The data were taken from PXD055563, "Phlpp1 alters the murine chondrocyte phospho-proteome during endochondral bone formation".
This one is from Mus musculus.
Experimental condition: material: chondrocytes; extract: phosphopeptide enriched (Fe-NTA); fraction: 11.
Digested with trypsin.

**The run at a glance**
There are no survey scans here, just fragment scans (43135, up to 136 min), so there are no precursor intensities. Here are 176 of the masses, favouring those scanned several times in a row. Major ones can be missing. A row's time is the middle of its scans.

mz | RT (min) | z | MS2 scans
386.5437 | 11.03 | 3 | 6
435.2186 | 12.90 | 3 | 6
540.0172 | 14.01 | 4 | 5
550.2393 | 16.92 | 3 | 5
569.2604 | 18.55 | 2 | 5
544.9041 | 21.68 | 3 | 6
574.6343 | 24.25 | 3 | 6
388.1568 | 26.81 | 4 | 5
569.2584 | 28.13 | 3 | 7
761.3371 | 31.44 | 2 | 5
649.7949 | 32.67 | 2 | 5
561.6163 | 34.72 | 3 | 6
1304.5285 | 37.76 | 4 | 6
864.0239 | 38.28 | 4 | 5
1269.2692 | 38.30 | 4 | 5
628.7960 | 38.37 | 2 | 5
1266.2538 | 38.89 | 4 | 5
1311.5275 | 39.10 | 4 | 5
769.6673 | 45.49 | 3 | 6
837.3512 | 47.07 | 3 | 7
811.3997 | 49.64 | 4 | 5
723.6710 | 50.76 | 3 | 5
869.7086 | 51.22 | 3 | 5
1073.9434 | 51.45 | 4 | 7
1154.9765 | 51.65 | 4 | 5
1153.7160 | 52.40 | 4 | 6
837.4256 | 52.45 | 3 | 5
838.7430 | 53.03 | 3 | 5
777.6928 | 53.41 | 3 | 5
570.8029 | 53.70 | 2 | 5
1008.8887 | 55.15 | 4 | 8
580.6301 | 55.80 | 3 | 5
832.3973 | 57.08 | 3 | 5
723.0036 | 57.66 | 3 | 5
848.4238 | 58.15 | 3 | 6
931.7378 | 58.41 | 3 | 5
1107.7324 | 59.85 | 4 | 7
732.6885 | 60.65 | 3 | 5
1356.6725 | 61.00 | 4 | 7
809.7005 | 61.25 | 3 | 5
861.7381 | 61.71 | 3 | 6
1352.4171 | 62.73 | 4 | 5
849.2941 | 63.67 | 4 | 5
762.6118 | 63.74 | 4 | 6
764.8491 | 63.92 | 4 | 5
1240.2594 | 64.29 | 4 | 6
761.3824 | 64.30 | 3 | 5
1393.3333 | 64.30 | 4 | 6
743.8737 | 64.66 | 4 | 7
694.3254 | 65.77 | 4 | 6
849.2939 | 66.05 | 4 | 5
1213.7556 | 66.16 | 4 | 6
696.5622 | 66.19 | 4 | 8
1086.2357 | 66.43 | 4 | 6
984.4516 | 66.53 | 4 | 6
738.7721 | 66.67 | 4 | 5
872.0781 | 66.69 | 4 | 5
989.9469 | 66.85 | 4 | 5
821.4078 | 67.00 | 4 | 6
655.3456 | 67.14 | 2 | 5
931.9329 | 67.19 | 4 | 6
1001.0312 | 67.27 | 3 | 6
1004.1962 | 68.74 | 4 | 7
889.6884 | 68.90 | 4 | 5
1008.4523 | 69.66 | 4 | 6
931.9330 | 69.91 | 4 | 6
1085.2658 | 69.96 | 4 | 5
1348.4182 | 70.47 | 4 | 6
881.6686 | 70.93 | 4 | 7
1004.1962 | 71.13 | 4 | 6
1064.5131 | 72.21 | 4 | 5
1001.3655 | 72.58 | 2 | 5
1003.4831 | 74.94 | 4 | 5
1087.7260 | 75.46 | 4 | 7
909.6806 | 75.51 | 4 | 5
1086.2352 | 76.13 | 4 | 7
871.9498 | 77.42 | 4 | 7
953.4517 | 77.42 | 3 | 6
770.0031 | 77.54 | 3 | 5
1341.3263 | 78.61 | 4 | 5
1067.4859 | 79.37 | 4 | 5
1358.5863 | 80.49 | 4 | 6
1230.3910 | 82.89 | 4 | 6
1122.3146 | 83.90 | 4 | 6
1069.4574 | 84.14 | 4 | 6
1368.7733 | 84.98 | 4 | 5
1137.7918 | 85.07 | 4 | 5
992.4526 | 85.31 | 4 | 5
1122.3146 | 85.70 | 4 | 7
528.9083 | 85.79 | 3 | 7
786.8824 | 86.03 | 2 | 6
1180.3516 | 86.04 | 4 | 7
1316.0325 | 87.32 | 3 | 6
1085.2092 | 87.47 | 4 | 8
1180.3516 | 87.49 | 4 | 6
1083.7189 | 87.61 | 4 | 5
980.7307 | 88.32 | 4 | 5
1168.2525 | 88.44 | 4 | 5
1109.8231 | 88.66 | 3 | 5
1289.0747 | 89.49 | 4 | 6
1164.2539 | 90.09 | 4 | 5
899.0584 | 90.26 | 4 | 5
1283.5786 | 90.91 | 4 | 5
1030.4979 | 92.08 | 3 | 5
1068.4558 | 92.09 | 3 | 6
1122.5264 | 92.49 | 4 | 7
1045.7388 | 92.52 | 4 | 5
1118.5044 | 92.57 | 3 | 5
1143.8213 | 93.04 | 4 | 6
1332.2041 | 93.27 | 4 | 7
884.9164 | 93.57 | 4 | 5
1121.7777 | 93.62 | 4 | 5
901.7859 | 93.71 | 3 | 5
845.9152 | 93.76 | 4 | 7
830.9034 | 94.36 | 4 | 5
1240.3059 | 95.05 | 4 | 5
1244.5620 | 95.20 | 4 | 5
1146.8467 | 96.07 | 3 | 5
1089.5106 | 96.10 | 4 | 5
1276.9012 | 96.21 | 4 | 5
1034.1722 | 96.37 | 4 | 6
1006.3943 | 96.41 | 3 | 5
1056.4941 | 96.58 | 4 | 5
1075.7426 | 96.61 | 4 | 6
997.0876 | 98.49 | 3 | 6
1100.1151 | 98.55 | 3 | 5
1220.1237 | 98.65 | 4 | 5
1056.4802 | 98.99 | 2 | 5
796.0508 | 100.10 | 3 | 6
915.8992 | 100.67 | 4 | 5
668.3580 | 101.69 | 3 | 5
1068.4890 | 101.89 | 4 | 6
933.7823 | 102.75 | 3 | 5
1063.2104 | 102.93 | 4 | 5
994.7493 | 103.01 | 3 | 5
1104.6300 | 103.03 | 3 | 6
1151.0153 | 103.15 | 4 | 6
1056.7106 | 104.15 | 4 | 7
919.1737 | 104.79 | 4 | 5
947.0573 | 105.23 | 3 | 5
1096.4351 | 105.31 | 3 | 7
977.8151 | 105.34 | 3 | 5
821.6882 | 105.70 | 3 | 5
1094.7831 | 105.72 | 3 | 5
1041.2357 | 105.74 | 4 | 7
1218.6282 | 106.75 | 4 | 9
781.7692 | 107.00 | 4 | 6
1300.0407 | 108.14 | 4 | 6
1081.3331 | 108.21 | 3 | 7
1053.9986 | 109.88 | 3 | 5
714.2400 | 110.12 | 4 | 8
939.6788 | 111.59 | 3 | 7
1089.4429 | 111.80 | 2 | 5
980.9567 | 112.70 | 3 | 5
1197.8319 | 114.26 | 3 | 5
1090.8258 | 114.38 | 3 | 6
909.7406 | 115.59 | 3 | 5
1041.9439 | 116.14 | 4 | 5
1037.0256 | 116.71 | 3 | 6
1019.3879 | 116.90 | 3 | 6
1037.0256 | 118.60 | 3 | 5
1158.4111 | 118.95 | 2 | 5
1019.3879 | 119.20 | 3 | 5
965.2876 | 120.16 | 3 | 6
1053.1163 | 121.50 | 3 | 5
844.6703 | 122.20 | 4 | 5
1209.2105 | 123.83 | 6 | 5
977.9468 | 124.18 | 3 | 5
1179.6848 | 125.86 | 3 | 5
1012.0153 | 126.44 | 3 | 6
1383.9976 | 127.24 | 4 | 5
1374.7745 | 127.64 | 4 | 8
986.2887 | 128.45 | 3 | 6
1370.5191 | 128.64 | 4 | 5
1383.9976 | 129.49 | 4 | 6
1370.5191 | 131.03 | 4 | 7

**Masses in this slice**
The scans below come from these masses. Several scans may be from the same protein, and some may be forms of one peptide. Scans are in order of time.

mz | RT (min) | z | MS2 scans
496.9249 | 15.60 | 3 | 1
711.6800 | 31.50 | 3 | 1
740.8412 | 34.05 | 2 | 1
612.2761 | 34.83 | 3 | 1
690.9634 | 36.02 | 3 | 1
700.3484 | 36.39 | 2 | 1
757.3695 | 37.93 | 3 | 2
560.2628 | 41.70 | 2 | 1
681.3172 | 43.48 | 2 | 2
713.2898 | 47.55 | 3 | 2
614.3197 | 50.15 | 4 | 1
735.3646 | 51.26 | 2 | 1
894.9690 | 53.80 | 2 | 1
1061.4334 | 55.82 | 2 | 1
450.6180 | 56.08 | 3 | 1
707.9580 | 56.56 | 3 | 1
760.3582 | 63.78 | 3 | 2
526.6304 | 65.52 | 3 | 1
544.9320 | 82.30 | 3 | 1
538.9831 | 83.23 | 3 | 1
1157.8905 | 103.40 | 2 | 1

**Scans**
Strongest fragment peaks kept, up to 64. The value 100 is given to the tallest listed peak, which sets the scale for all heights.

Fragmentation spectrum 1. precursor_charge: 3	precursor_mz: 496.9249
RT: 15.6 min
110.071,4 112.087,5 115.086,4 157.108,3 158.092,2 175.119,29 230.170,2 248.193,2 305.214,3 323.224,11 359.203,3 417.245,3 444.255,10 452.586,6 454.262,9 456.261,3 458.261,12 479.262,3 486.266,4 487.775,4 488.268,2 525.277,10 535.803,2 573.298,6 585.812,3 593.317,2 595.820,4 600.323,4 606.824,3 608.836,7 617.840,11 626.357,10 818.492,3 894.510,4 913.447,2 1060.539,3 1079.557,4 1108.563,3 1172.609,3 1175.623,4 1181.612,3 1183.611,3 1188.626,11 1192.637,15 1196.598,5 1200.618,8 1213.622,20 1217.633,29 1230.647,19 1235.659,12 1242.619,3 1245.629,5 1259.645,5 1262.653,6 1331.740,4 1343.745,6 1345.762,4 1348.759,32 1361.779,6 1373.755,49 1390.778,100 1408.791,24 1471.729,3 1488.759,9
Ion assignments:
175.119  y1 +R
417.245  y3 +IE
818.492  b4
593.317  b7²⁺ +SS[Phospho]I
157.108  y1-H2O
158.092  y1-NH3
486.266  y4-H3PO4
573.298  y5-H3PO4
444.255  b5-H2O²⁺
487.775  b6-H3PO4²⁺
608.836  b8-H3PO4²⁺
1488.759  prec
112.087  R-NH3 immonium
305.214  intact tag
Rank 1: [TMTpro]-RSNRSS[Phospho]IER (prob. 0.45); or [TMTpro]-RSNRS[Phospho]SIER (prob. 0.40)

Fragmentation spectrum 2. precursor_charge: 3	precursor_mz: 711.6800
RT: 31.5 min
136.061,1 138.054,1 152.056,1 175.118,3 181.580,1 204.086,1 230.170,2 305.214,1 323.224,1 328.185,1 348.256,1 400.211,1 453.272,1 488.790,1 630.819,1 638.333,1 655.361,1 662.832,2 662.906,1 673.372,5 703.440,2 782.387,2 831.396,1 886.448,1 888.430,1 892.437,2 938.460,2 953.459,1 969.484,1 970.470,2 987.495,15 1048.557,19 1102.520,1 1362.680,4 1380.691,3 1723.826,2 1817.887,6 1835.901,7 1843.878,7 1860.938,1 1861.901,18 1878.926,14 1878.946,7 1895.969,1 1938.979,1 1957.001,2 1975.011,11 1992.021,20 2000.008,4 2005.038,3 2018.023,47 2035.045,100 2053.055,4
Ion assignments:
175.118  y1 +R
703.440  b3 +[TMTpro]-RLE
1048.557  b6 +TED
1380.691  b10
655.361  y6-H3PO4
328.185  y6-H3PO4²⁺
400.211  y8-H3PO4²⁺
886.448  y9-H3PO4
987.495  y10-H3PO4
1102.520  y11-H3PO4
638.333  b9-H2O²⁺
1362.680  b10-H2O
1860.938  b15-H3PO4
305.214  intact tag
Rank 1: [TMTpro]-RLETEDTSGSPS[Phospho]RASR (prob. 0.35); or [TMTpro]-RLETEDTSGS[Phospho]PSRASR (prob. 0.35); or [TMTpro]-RLETEDTSGSPSRAS[Phospho]R (prob. 0.20)

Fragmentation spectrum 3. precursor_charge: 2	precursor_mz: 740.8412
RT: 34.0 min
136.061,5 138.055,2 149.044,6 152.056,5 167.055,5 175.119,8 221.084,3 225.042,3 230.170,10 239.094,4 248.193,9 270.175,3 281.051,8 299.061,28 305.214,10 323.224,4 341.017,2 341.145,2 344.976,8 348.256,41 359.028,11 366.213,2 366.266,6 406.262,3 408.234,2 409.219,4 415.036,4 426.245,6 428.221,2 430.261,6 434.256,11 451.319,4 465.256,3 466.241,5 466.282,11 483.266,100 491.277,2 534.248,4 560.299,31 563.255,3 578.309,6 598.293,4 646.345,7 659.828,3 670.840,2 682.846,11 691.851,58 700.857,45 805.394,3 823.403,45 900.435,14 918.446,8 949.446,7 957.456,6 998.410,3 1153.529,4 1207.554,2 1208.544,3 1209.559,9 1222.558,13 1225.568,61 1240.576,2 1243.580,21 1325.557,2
Ion assignments:
175.119  y1 +R
426.245  y4 +PPG
483.266  y5 +G
598.293  y6 +D
823.403  y9 +PGA
434.256  b1 +[TMTpro]-E
491.277  b2 +G
998.410  b7
408.234  y4-H2O
409.219  y4-NH3
466.241  y5-NH3
805.394  y9-H2O
949.446  y11-H3PO4
560.299  b3-H3PO4
900.435  b7-H3PO4
957.456  b8-H3PO4
406.262  a1
691.851  prec-H3PO4²⁺
341.145  internal-PGAD
305.214  intact tag
Rank 1: [TMTpro]-EGS[Phospho]PGADGPPGR (prob. 0.99)

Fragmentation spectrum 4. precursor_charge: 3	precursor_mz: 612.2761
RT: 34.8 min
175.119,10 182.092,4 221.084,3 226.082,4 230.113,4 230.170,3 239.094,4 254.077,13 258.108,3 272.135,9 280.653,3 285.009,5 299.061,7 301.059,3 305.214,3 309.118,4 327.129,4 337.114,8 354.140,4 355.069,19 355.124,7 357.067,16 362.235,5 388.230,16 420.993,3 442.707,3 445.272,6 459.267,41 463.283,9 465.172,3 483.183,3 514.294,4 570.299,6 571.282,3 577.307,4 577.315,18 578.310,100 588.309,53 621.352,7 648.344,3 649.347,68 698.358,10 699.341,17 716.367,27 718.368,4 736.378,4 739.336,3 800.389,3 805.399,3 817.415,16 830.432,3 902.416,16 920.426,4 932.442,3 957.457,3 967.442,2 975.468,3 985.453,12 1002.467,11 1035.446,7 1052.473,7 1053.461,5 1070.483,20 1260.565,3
Ion assignments:
175.119  y1 +R
388.230  y3 +VN
459.267  y4 +A
588.309  y5 +E
716.367  y6 +Q
817.415  y7 +T
932.442  y8 +D
362.235  b1 +[TMTpro]-G
463.283  b2 +T
578.310  b3 +D
649.347  b4 +A
736.378  b5 +S
272.135  y2-NH3
570.299  y5-H2O
571.282  y5-NH3
698.358  y6-H2O
699.341  y6-NH3
800.389  y7-NH3
445.272  b2-H2O
718.368  b5-H2O
805.399  b6-H3PO4
920.426  b7-H3PO4
621.352  a4
230.113  internal-TQ
258.108  internal-QE
305.214  intact tag
Rank 1: [TMTpro]-GTDASS[Phospho]DTQEAVNR (prob. 0.95)

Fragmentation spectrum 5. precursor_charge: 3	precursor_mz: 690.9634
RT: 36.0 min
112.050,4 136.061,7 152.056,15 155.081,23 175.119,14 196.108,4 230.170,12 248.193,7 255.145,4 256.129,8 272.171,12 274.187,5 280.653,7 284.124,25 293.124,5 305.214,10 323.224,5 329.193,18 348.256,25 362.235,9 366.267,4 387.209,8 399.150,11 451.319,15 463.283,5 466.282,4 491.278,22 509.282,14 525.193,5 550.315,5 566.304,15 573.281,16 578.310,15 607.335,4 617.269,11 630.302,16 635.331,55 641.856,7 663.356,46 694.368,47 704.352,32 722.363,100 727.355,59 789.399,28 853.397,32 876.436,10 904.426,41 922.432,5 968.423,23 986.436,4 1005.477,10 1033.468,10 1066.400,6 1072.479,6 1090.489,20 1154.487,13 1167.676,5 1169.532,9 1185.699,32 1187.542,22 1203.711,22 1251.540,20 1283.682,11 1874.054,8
Ion assignments:
175.119  y1 +R
272.171  y2 +P
329.193  y3 +G
573.281  y5 +PM[Oxidation]
630.302  y6 +G
727.355  y7 +P
1066.400  y10 +N[Deamidated]GS[Phospho]
362.235  b1 +[TMTpro]-G
491.278  b2 +E
578.310  b3 +S
635.331  b4 +G
722.363  b5 +S
876.436  b7 +PG
1005.477  b8 +E
255.145  y2-NH3
509.282  y5-CH4SO
566.304  y6-CH4SO
663.356  y7-CH4SO
853.397  y9-H3PO4
968.423  y10-H3PO4
525.193  y10-NH3²⁺
1154.487  y12-H3PO4
1251.540  y13-H3PO4
704.352  b5-H2O
463.283  a2
550.315  a3
607.335  a4
694.368  a5
155.081  internal-PG
284.124  internal-PGE
399.150  internal-PGEN[Deamidated]
305.214  intact tag
Rank 1: [TMTpro]-GESGSPGEN[Deamidated]GS[Phospho]PGPM[Oxidation]GPR (prob. 0.90)

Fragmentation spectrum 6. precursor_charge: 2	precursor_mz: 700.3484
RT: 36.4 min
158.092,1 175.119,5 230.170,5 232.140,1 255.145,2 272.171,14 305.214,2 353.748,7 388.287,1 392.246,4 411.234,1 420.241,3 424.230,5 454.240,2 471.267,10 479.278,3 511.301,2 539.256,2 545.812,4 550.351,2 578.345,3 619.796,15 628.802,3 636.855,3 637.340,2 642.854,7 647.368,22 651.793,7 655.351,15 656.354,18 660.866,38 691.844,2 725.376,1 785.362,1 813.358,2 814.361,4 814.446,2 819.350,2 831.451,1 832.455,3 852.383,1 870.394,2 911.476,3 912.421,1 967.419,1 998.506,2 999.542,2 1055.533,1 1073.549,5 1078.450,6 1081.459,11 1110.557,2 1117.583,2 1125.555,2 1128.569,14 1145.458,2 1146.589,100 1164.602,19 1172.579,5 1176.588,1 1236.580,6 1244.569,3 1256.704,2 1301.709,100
Ion assignments:
175.119  y1 +R
232.140  y2 +G
471.267  y5 +PAA
655.351  y7 +PS
392.246  b1 +[TMTpro]-S
479.278  b2 +S
578.345  b3 +V
158.092  y1-NH3
454.240  y5-NH3
637.340  y7-H2O
647.368  b4-H3PO4
831.451  b6-H3PO4
999.542  b8-H3PO4
550.351  a3
305.214  intact tag
Rank 1: [TMTpro]-SSVS[Phospho]PSPAAGR (prob. 0.90)

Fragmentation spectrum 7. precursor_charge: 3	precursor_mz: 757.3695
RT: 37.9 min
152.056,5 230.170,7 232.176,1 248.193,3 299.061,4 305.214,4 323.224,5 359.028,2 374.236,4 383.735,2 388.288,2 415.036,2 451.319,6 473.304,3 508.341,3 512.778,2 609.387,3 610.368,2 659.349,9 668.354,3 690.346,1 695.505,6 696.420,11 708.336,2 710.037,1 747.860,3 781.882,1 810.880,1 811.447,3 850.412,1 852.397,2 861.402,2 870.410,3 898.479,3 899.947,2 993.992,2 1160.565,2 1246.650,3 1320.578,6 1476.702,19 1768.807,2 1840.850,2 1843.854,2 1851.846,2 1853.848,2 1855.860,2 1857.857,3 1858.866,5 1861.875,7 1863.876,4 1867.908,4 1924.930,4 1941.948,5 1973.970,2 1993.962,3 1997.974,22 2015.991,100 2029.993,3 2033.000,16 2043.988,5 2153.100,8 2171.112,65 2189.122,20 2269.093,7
Ion assignments:
451.319  y1 +K[TMTpro]
609.387  y3 +GT
696.420  y4 +S
811.447  y5 +D
898.479  y6 +S
781.882  y11²⁺
850.412  y12²⁺ +H
899.947  y13²⁺ +V
708.336  b3 +[TMTpro]-S[Phospho]VH
473.304  b2-H3PO4
610.368  b3-H3PO4
383.735  b4-H3PO4²⁺
512.778  b6-H3PO4²⁺
1476.702  b10-H3PO4
810.880  b12-H3PO4²⁺
861.402  b13-H3PO4²⁺
305.214  intact tag
Rank 1: [TMTpro]-S[Phospho]VHREESYSDSGTK[TMTpro] (prob. 0.90)

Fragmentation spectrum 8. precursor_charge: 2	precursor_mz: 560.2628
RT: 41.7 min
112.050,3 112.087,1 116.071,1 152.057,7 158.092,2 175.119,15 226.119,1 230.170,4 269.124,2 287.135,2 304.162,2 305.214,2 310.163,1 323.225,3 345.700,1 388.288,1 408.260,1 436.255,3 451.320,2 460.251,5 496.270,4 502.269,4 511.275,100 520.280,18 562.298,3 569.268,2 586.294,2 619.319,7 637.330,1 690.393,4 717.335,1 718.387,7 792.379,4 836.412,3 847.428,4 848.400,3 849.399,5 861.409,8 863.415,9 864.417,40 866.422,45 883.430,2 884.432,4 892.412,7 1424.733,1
Ion assignments:
175.119  y1 +R
304.162  y2 +E
460.251  y4 +GV
436.255  b1 +[TMTpro]-M
158.092  y1-NH3
287.135  y2-NH3
586.294  y6-H3PO4
562.298  b3-H3PO4
619.319  b4-H3PO4
718.387  b5-H3PO4
847.428  b6-H3PO4
408.260  a1
511.275  prec-H3PO4²⁺
112.087  R-NH3 immonium
305.214  intact tag
Rank 1: [TMTpro]-MGS[Phospho]GVER (prob. 0.99)

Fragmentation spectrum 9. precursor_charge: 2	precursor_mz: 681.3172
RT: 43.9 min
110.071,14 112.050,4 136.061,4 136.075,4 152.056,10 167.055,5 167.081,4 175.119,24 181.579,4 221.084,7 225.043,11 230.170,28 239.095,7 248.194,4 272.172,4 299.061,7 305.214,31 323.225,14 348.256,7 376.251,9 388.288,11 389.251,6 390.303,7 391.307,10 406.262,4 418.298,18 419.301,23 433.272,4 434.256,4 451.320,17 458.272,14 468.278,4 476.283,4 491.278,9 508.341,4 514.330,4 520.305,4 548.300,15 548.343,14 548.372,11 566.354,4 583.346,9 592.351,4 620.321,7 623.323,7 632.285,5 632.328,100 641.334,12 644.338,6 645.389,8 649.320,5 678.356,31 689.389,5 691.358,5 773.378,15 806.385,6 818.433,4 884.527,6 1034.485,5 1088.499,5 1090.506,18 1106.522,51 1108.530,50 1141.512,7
Ion assignments:
175.119  y1 +R
389.251  y3 +TL
376.251  b1 +[TMTpro]-A
491.278  b2 +D
620.321  b3 +E
691.358  b4 +A
806.385  b5 +D
458.272  y4-H3PO4
644.338  y6-H3PO4
773.378  y7-H3PO4
348.256  a1
632.328  prec-H3PO4²⁺
305.214  intact tag
Rank 1: [TMTpro]-ADEADS[Phospho]TLR (prob. 0.98)

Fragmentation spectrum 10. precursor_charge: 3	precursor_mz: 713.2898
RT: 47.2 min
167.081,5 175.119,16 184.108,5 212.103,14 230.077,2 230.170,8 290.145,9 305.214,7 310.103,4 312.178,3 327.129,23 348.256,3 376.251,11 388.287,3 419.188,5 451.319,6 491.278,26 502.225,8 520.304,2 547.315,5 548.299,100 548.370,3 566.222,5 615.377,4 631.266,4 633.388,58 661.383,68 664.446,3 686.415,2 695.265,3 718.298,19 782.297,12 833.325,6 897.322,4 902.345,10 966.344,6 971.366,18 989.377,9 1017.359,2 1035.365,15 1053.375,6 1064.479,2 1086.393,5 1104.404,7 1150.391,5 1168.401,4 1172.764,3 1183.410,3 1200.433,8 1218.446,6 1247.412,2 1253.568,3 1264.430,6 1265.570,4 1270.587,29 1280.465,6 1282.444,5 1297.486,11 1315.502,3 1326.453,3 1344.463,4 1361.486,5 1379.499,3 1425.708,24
Ion assignments:
175.119  y1 +R
290.145  y2 +D
419.188  y3 +E
566.222  y4 +M[Oxidation]
695.265  y5 +E
782.297  y6 +S
897.322  y7 +D
376.251  b1 +[TMTpro]-A
491.278  b2 +D
548.299  b3 +G
661.383  b4 +I
502.225  y4-CH4SO
631.266  y5-CH4SO
718.298  y6-CH4SO
833.325  y7-CH4SO
966.344  y8-H3PO4
1053.375  y9-H3PO4
1168.401  y10-H3PO4
1282.444  y11-H3PO4
1379.499  y12-H3PO4
348.256  a1
520.304  a3
633.388  a4
184.108  internal-PN-CO
212.103  internal-PN
230.077  internal-ND
327.129  internal-PND
305.214  intact tag
Rank 1: [TMTpro]-ADGIPNDSS[Phospho]DSEM[Oxidation]EDR (prob. 0.75); or [TMTpro]-ADGIPNDS[Phospho]SDSEM[Oxidation]EDR (prob. 0.25)

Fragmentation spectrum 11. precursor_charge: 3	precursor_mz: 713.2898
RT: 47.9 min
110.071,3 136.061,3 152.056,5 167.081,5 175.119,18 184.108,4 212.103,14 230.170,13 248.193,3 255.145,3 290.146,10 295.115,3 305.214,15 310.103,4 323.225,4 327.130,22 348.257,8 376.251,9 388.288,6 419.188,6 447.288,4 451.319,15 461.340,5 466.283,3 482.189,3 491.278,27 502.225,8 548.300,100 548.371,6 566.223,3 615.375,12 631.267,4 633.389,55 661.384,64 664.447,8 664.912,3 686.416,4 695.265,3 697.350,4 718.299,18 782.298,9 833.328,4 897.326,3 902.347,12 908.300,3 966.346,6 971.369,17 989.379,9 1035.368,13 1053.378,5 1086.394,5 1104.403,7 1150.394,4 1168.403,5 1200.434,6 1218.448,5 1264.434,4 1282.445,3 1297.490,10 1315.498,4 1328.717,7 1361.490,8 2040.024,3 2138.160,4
Ion assignments:
175.119  y1 +R
290.146  y2 +D
419.188  y3 +E
566.223  y4 +M[Oxidation]
695.265  y5 +E
782.298  y6 +S
897.326  y7 +D
376.251  b1 +[TMTpro]-A
491.278  b2 +D
548.300  b3 +G
661.384  b4 +I
502.225  y4-CH4SO
631.267  y5-CH4SO
718.299  y6-CH4SO
833.328  y7-CH4SO
966.346  y8-H3PO4
1053.378  y9-H3PO4
1168.403  y10-H3PO4
1282.445  y11-H3PO4
348.257  a1
633.389  a4
184.108  internal-PN-CO
212.103  internal-PN
327.130  internal-PND
305.214  intact tag
Rank 1: [TMTpro]-ADGIPNDSS[Phospho]DSEM[Oxidation]EDR (prob. 0.75); or [TMTpro]-ADGIPNDS[Phospho]SDSEM[Oxidation]EDR (prob. 0.25)

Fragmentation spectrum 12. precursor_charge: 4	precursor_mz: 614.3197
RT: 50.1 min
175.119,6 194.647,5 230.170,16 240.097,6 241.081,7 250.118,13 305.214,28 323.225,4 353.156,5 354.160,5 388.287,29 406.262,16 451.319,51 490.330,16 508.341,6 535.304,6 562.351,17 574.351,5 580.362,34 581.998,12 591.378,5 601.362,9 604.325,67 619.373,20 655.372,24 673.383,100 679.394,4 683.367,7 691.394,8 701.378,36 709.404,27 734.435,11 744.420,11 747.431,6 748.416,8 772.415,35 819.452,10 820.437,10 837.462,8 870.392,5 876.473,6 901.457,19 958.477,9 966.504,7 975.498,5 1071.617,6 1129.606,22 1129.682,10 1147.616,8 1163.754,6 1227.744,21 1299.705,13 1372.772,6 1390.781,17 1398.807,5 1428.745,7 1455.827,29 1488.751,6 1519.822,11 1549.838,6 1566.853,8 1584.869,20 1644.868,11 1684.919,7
Ion assignments:
451.319  y1 +K[TMTpro]
580.362  y2 +E
709.404  y3 +E
837.462  y4 +Q
966.504  y5 +E
1398.807  y6 +K[TMTpro]
1455.827  y7 +G
1584.869  y8 +E
406.262  b1 +[TMTpro]-T
535.304  b2 +E
870.392  b5 +S[Phospho]PA
1488.751  b8 +EGK[TMTpro]
562.351  y2-H2O
691.394  y3-H2O
819.452  y4-H2O
820.437  y4-NH3
1566.853  y8-H2O
604.325  b3-H3PO4
701.378  b4-H3PO4
772.415  b5-H3PO4
901.457  b6-H3PO4
958.477  b7-H3PO4
1390.781  b8-H3PO4
1519.822  b9-H3PO4
490.330  internal-GK[TMTpro]
601.362  internal-EGK[TMTpro]-H2O
619.373  internal-EGK[TMTpro]
747.431  internal-GK[TMTpro]EQ
748.416  internal-EGK[TMTpro]E
305.214  intact tag
Rank 1: [TMTpro]-TES[Phospho]PAEGK[TMTpro]EQEEK[TMTpro] (prob. 0.99)

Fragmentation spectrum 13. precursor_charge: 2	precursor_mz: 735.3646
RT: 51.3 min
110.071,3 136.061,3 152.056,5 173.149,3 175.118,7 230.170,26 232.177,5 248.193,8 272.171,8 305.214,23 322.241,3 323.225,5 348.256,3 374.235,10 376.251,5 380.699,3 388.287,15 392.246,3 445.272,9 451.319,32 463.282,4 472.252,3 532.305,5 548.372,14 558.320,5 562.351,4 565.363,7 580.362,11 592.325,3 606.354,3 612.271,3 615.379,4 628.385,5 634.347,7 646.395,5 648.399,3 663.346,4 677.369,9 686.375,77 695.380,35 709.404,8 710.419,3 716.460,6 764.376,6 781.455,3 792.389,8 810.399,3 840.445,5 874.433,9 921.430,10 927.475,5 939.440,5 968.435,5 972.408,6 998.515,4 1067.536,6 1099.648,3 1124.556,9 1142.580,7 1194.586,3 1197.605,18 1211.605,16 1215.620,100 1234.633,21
Ion assignments:
451.319  y1 +K[TMTpro]
580.362  y2 +E
709.404  y3 +E
840.445  y4 +M
927.475  y5 +S
998.515  y6 +A
562.351  y2-H2O
445.272  b2-H3PO4
532.305  b3-H3PO4
612.271  b3-H2O
663.346  b4-H3PO4
792.389  b5-H3PO4
921.430  b6-H3PO4
686.375  prec-H3PO4²⁺
305.214  intact tag
Rank 1: [TMTpro]-S[Phospho]ASMEEK[TMTpro] (prob. 0.95)

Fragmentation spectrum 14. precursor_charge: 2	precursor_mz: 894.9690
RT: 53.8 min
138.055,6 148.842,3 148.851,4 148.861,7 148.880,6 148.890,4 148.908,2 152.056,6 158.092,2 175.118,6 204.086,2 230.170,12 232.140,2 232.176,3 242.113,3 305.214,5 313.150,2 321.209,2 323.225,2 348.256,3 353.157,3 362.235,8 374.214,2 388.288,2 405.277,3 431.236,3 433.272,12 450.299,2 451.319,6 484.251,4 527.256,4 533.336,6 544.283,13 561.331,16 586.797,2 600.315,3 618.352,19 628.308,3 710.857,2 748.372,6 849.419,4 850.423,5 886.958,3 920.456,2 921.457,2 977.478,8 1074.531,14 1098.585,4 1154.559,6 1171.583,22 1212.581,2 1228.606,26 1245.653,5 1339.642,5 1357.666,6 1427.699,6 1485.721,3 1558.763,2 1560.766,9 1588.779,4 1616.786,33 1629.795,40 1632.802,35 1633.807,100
Ion assignments:
175.118  y1 +R
232.140  y2 +G
374.214  y4 +AA
431.236  y5 +G
544.283  y6 +P[Oxidation]
748.372  y8 +GF
849.419  y9 +T
920.456  y10 +A
977.478  y11 +G
1074.531  y12 +P
1171.583  y13 +P
1228.606  y14 +G
1427.699  y16 +AQ
362.235  b1 +[TMTpro]-G
433.272  b2 +A
561.331  b3 +Q
618.352  b4 +G
1098.585  b10
1245.653  b11 +F
158.092  y1-NH3
527.256  y6-NH3
1154.559  y13-NH3
1339.642  y15-NH3
405.277  a2
533.336  a3
242.113  internal-P[Oxidation]GA
313.150  internal-P[Oxidation]GAA
305.214  intact tag
Rank 1: [TMTpro]-GAQGPPGATGFP[Oxidation]GAAGR (prob. 0.90)

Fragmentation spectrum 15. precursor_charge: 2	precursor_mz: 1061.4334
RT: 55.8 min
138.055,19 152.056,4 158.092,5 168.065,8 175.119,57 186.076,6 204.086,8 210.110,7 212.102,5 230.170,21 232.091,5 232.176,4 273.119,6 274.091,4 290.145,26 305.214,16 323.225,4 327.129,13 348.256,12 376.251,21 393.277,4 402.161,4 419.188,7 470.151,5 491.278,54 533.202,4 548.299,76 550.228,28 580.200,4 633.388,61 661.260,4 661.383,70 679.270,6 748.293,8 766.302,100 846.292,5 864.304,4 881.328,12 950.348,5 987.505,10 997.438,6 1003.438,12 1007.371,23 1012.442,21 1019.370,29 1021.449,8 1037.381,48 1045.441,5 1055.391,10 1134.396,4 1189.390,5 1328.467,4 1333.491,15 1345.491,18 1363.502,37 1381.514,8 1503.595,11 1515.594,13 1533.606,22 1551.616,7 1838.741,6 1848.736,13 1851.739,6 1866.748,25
Ion assignments:
175.119  y1 +R
290.145  y2 +D
419.188  y3 +E
550.228  y4 +M
679.270  y5 +E
766.302  y6 +S
881.328  y7 +D
376.251  b1 +[TMTpro]-A
491.278  b2 +D
548.299  b3 +G
661.383  b4 +I
987.505  b7 +PND
158.092  y1-NH3
273.119  y2-NH3
402.161  y3-NH3
533.202  y4-NH3
661.260  y5-H2O
748.293  y6-H2O
864.304  y7-NH3
950.348  y8-H3PO4
1037.381  y9-H3PO4
1363.502  y12-H3PO4
1533.606  y14-H3PO4
348.256  a1
633.388  a4
1012.442  prec-H3PO4²⁺
212.102  internal-PN
327.129  internal-PND
305.214  intact tag
Rank 1: [TMTpro]-ADGIPNDSS[Phospho]DSEMEDR (prob. 0.85); or [TMTpro]-ADGIPNDS[Phospho]SDSEMEDR (prob. 0.10)

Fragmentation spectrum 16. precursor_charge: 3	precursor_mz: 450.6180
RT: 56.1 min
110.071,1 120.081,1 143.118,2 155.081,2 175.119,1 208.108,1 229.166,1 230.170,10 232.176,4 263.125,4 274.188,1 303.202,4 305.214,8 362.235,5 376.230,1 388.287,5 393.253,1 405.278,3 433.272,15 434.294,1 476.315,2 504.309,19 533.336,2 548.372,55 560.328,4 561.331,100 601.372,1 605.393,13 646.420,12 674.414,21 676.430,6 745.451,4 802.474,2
Ion assignments:
548.372  y2 +PK[TMTpro]
605.393  y3 +G
303.202  y3²⁺
676.430  y4 +A
362.235  b1 +[TMTpro]-G
433.272  b2 +A
504.309  b3 +A
561.331  b4 +G
674.414  b5 +I
745.451  b6 +A
802.474  b7 +G
434.294  y1-NH3
405.278  a2
476.315  a3
533.336  a4
646.420  a5
155.081  internal-GP
305.214  intact tag
Rank 1: [TMTpro]-GAAGIAGPK[TMTpro] (prob. 0.99)

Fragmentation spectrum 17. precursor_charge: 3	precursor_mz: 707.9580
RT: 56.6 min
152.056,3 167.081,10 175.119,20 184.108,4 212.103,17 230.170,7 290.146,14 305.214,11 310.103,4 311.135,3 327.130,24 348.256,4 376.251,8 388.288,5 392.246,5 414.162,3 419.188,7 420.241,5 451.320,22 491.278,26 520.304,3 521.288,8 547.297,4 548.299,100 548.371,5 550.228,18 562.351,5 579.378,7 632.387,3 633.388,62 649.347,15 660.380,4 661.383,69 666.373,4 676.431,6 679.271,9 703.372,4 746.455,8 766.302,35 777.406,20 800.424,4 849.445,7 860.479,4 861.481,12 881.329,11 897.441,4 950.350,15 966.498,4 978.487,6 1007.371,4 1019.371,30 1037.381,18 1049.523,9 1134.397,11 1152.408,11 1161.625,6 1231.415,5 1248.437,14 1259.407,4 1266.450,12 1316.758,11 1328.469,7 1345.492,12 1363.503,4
The same neutral mass as scan 15, at another charge. Recurring here: scan 15's b4, y1, y2, y3, y4, y5, y6 and y7.
Ion assignments:
175.119  y1 +R
290.146  y2 +D
419.188  y3 +E
550.228  y4 +M
679.271  y5 +E
766.302  y6 +S
881.329  y7 +D
376.251  b1 +[TMTpro]-A
491.278  b2 +D
548.299  b3 +G
661.383  b4 +I
950.350  y8-H3PO4
1037.381  y9-H3PO4
1152.408  y10-H3PO4
1266.450  y11-H3PO4
1363.503  y12-H3PO4
348.256  a1
520.304  a3
633.388  a4
184.108  internal-PN-CO
212.103  internal-PN
327.130  internal-PND
414.162  internal-PNDS
305.214  intact tag
Rank 1: [TMTpro]-ADGIPNDSS[Phospho]DSEMEDR (prob. 0.85); or [TMTpro]-ADGIPNDS[Phospho]SDSEMEDR (prob. 0.15)

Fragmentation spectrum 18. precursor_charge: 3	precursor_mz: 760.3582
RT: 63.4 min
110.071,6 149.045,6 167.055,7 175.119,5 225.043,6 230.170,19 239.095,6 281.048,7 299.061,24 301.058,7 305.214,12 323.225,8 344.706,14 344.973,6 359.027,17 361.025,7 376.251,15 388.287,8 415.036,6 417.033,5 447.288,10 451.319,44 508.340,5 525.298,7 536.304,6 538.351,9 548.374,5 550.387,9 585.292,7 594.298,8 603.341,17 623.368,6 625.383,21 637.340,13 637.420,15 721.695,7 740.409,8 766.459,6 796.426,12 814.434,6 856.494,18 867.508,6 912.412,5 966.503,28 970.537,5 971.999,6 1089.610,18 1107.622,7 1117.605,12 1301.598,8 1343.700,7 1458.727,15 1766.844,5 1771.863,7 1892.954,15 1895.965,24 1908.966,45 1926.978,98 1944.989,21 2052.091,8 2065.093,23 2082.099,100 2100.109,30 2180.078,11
Ion assignments:
451.319  y1 +K[TMTpro]
538.351  y2 +S
625.383  y3 +S
740.409  y4 +D
966.503  y6 +PE
376.251  b1 +[TMTpro]-A
344.706  b4-H3PO4²⁺
305.214  intact tag
Rank 1: [TMTpro]-ASS[Phospho]RVS[Phospho]GGFPEDSSK[TMTpro] (prob. 0.50); or [TMTpro]-AS[Phospho]SRVS[Phospho]GGFPEDSSK[TMTpro] (prob. 0.35)

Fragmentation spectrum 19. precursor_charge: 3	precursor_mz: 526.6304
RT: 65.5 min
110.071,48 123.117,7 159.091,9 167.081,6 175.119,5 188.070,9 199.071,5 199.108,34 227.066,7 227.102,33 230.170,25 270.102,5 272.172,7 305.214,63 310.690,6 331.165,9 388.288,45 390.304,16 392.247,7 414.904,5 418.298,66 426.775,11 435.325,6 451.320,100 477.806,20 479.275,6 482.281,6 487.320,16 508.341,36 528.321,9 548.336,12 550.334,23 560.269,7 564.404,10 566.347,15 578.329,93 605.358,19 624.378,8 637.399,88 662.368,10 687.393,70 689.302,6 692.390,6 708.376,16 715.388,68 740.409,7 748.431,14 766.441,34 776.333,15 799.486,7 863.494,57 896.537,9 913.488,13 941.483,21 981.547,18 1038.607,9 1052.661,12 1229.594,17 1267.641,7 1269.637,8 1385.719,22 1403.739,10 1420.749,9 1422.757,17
Ion assignments:
451.320  y1 +K[TMTpro]
637.399  y2 +W
766.441  y3 +E
863.494  y4 +P
418.298  b1 +[TMTpro]-L
578.329  b2 +C[Carbamidomethyl]
715.388  b3 +H
941.483  b5 +PE
310.690  y2-NH3²⁺
748.431  y3-H2O
390.304  a1
550.334  a2
687.393  a3
913.488  a5
199.108  internal-PE-CO
227.102  internal-PE
110.071  H immonium
159.091  W immonium
305.214  intact tag
Rank 1: [TMTpro]-LC[Carbamidomethyl]HPEWK[TMTpro] (prob. 0.99)

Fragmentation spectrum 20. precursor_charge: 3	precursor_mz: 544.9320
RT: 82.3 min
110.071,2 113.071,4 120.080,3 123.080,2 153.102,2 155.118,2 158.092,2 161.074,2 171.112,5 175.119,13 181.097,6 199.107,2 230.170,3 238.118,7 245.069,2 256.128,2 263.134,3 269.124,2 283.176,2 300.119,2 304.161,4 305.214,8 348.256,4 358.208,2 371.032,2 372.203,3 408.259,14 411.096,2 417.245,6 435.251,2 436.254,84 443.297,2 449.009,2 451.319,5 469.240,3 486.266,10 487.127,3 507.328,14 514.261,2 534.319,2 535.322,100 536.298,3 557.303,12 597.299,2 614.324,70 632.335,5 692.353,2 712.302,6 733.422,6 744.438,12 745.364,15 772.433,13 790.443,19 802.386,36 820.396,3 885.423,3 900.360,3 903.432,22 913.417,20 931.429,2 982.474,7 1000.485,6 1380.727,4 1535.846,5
Ion assignments:
175.119  y1 +R
304.161  y2 +E
417.245  y3 +L
712.302  y6 +GAS[Phospho]
900.360  y8 +GM
436.254  b1 +[TMTpro]-M
535.322  b2 +V
733.422  b4 +PT
790.443  b5 +G
158.092  y1-NH3
486.266  y4-H3PO4
557.303  y5-H3PO4
614.324  y6-H3PO4
745.364  y7-H3PO4
802.386  y8-H3PO4
903.432  y9-H3PO4
1000.485  y10-H3PO4
772.433  b5-H2O
408.259  a1
507.328  a2
171.112  internal-PT-CO
181.097  internal-PT-H2O
199.107  internal-PT
238.118  internal-PTG-H2O
256.128  internal-PTG
305.214  intact tag
Rank 1: [TMTpro]-MVPTGMGAS[Phospho]LER (prob. 0.99)

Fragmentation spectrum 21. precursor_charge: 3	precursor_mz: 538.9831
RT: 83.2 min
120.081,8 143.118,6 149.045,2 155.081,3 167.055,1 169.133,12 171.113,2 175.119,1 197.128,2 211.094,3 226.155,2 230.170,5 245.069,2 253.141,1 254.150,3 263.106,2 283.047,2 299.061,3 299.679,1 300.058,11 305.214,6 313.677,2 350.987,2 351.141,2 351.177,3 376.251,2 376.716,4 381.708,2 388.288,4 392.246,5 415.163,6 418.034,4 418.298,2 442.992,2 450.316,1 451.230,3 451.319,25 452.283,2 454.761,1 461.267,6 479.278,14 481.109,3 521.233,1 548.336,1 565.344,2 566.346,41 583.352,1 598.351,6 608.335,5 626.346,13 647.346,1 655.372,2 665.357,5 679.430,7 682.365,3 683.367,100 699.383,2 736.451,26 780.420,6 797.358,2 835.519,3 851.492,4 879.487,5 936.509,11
Ion assignments:
451.319  y1 +K[TMTpro]
566.346  y2 +D
679.430  y3 +L
736.451  y4 +G
835.519  y5 +V
392.246  b1 +[TMTpro]-S
479.278  b2 +S
626.346  b3 +F
683.367  b4 +G
780.420  b5 +P
879.487  b6 +V
936.509  b7 +G
548.336  y2-H2O
461.267  b2-H2O
608.335  b3-H2O
665.357  b4-H2O
598.351  a3
655.372  a4
851.492  a6
143.118  internal-GL-CO
155.081  internal-GP
169.133  internal-PV-CO
171.113  internal-GL
197.128  internal-PV
254.150  internal-GPV
120.081  F immonium
305.214  intact tag
Rank 1: [TMTpro]-SSFGPVGLDK[TMTpro] (prob. 0.99)

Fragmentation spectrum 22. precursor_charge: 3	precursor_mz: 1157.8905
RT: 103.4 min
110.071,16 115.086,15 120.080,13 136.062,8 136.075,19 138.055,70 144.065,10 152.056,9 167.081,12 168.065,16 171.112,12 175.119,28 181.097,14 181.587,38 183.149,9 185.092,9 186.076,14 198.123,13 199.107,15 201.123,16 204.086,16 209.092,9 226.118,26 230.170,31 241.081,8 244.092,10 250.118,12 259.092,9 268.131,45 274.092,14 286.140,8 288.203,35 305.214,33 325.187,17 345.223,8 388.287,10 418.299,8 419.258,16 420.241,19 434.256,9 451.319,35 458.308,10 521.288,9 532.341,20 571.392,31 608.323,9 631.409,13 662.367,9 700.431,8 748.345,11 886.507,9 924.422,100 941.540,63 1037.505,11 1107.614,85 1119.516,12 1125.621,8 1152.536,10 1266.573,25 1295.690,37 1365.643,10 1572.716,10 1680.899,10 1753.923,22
Ion assignments:
175.119  y1 +R
288.203  y2 +L
748.345  y6
1119.516  y9 +EEI
419.258  b1 +[TMTpro]-N
532.341  b2 +L
631.409  b3 +V
700.431  b4-H3PO4
886.507  b5-H3PO4
305.214  intact tag
Rank 1: [TMTpro]-NLVS[Phospho]WESQTQPQVQVQDEEITEDDLR isolated at M+1 (prob. 0.75); or [TMTpro]-NLVSWES[Phospho]QTQPQVQVQDEEITEDDLR isolated at M+1 (prob. 0.10)

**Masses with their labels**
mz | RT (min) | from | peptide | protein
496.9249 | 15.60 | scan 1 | [TMTpro]-RSNRSS[Phospho]IER (site uncertain) | Pnisr
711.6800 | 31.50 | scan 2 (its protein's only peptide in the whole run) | [TMTpro]-RLETEDTSGSPS[Phospho]RASR (site uncertain) | Lmnb2 (rests on one peptide)
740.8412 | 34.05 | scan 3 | [TMTpro]-EGS[Phospho]PGADGPPGR | Col2a1
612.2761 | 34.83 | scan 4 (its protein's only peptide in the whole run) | [TMTpro]-GTDASS[Phospho]DTQEAVNR | Polr1g (rests on one peptide)
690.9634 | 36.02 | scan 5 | [TMTpro]-GESGSPGEN[Deamidated]GS[Phospho]PGPM[Oxidation]GPR | Col2a1
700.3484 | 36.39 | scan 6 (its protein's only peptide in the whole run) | [TMTpro]-SSVS[Phospho]PSPAAGR | Nup214 (rests on one peptide)
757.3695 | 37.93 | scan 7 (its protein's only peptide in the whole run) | [TMTpro]-S[Phospho]VHREESYSDSGTK[TMTpro] | Camsap1 (rests on one peptide)
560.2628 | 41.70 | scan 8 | [TMTpro]-MGS[Phospho]GVER | Hnrnpm
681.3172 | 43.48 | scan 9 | [TMTpro]-ADEADS[Phospho]TLR | Col2a1
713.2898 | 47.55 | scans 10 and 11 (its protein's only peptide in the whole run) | [TMTpro]-ADGIPNDSS[Phospho]DSEM[Oxidation]EDR (site uncertain) | Ythdc2 (rests on one peptide)
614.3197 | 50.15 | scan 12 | [TMTpro]-TES[Phospho]PAEGK[TMTpro]EQEEK[TMTpro] | Matr3
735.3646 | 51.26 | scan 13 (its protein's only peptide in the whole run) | [TMTpro]-S[Phospho]ASMEEK[TMTpro] | Upf2 (rests on one peptide)
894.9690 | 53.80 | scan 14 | [TMTpro]-GAQGPPGATGFP[Oxidation]GAAGR | Col2a1
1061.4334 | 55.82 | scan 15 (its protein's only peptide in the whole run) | [TMTpro]-ADGIPNDSS[Phospho]DSEMEDR (site uncertain) | Ythdc2 (rests on one peptide)
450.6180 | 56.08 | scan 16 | [TMTpro]-GAAGIAGPK[TMTpro] | Col2a1
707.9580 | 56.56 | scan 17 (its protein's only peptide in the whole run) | [TMTpro]-ADGIPNDSS[Phospho]DSEMEDR (site uncertain) | Ythdc2 (rests on one peptide)
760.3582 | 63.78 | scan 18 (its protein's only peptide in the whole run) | [TMTpro]-ASS[Phospho]RVS[Phospho]GGFPEDSSK[TMTpro] (site uncertain) | Stx7 (rests on one peptide)
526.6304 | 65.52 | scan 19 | [TMTpro]-LC[Carbamidomethyl]HPEWK[TMTpro] | Col2a1
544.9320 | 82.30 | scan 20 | [TMTpro]-MVPTGMGAS[Phospho]LER | Hnrnpm
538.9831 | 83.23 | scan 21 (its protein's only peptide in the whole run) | [TMTpro]-SSFGPVGLDK[TMTpro] | Tcp1 (rests on one peptide)
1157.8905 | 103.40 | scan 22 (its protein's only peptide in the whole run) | [TMTpro]-NLVS[Phospho]WESQTQPQVQVQDEEITEDDLR isolated at M+1 (site uncertain) | Stx7 (rests on one peptide)

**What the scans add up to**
- Scans 3, 5, 9, 14, 16 and 19: 6 peptides of Collagen alpha-1(II) chain (Col2a1, P28481). These scans cover residues 309-326, 756-764, 888-904, 1037-1048, 1241-1249 and 1288-1294 of its 1487 residues.
- Scans 8 and 20: 2 peptides of Heterogeneous nuclear ribonucleoprotein M (Hnrnpm, Q9D0E1). These scans cover residues 510-516 and 531-542 of its 729 residues.
- Scans 18 and 22: 2 peptides of Syntaxin-7 (Stx7, O70439). These scans cover residues 124-138 and 141-166 of its 261 residues.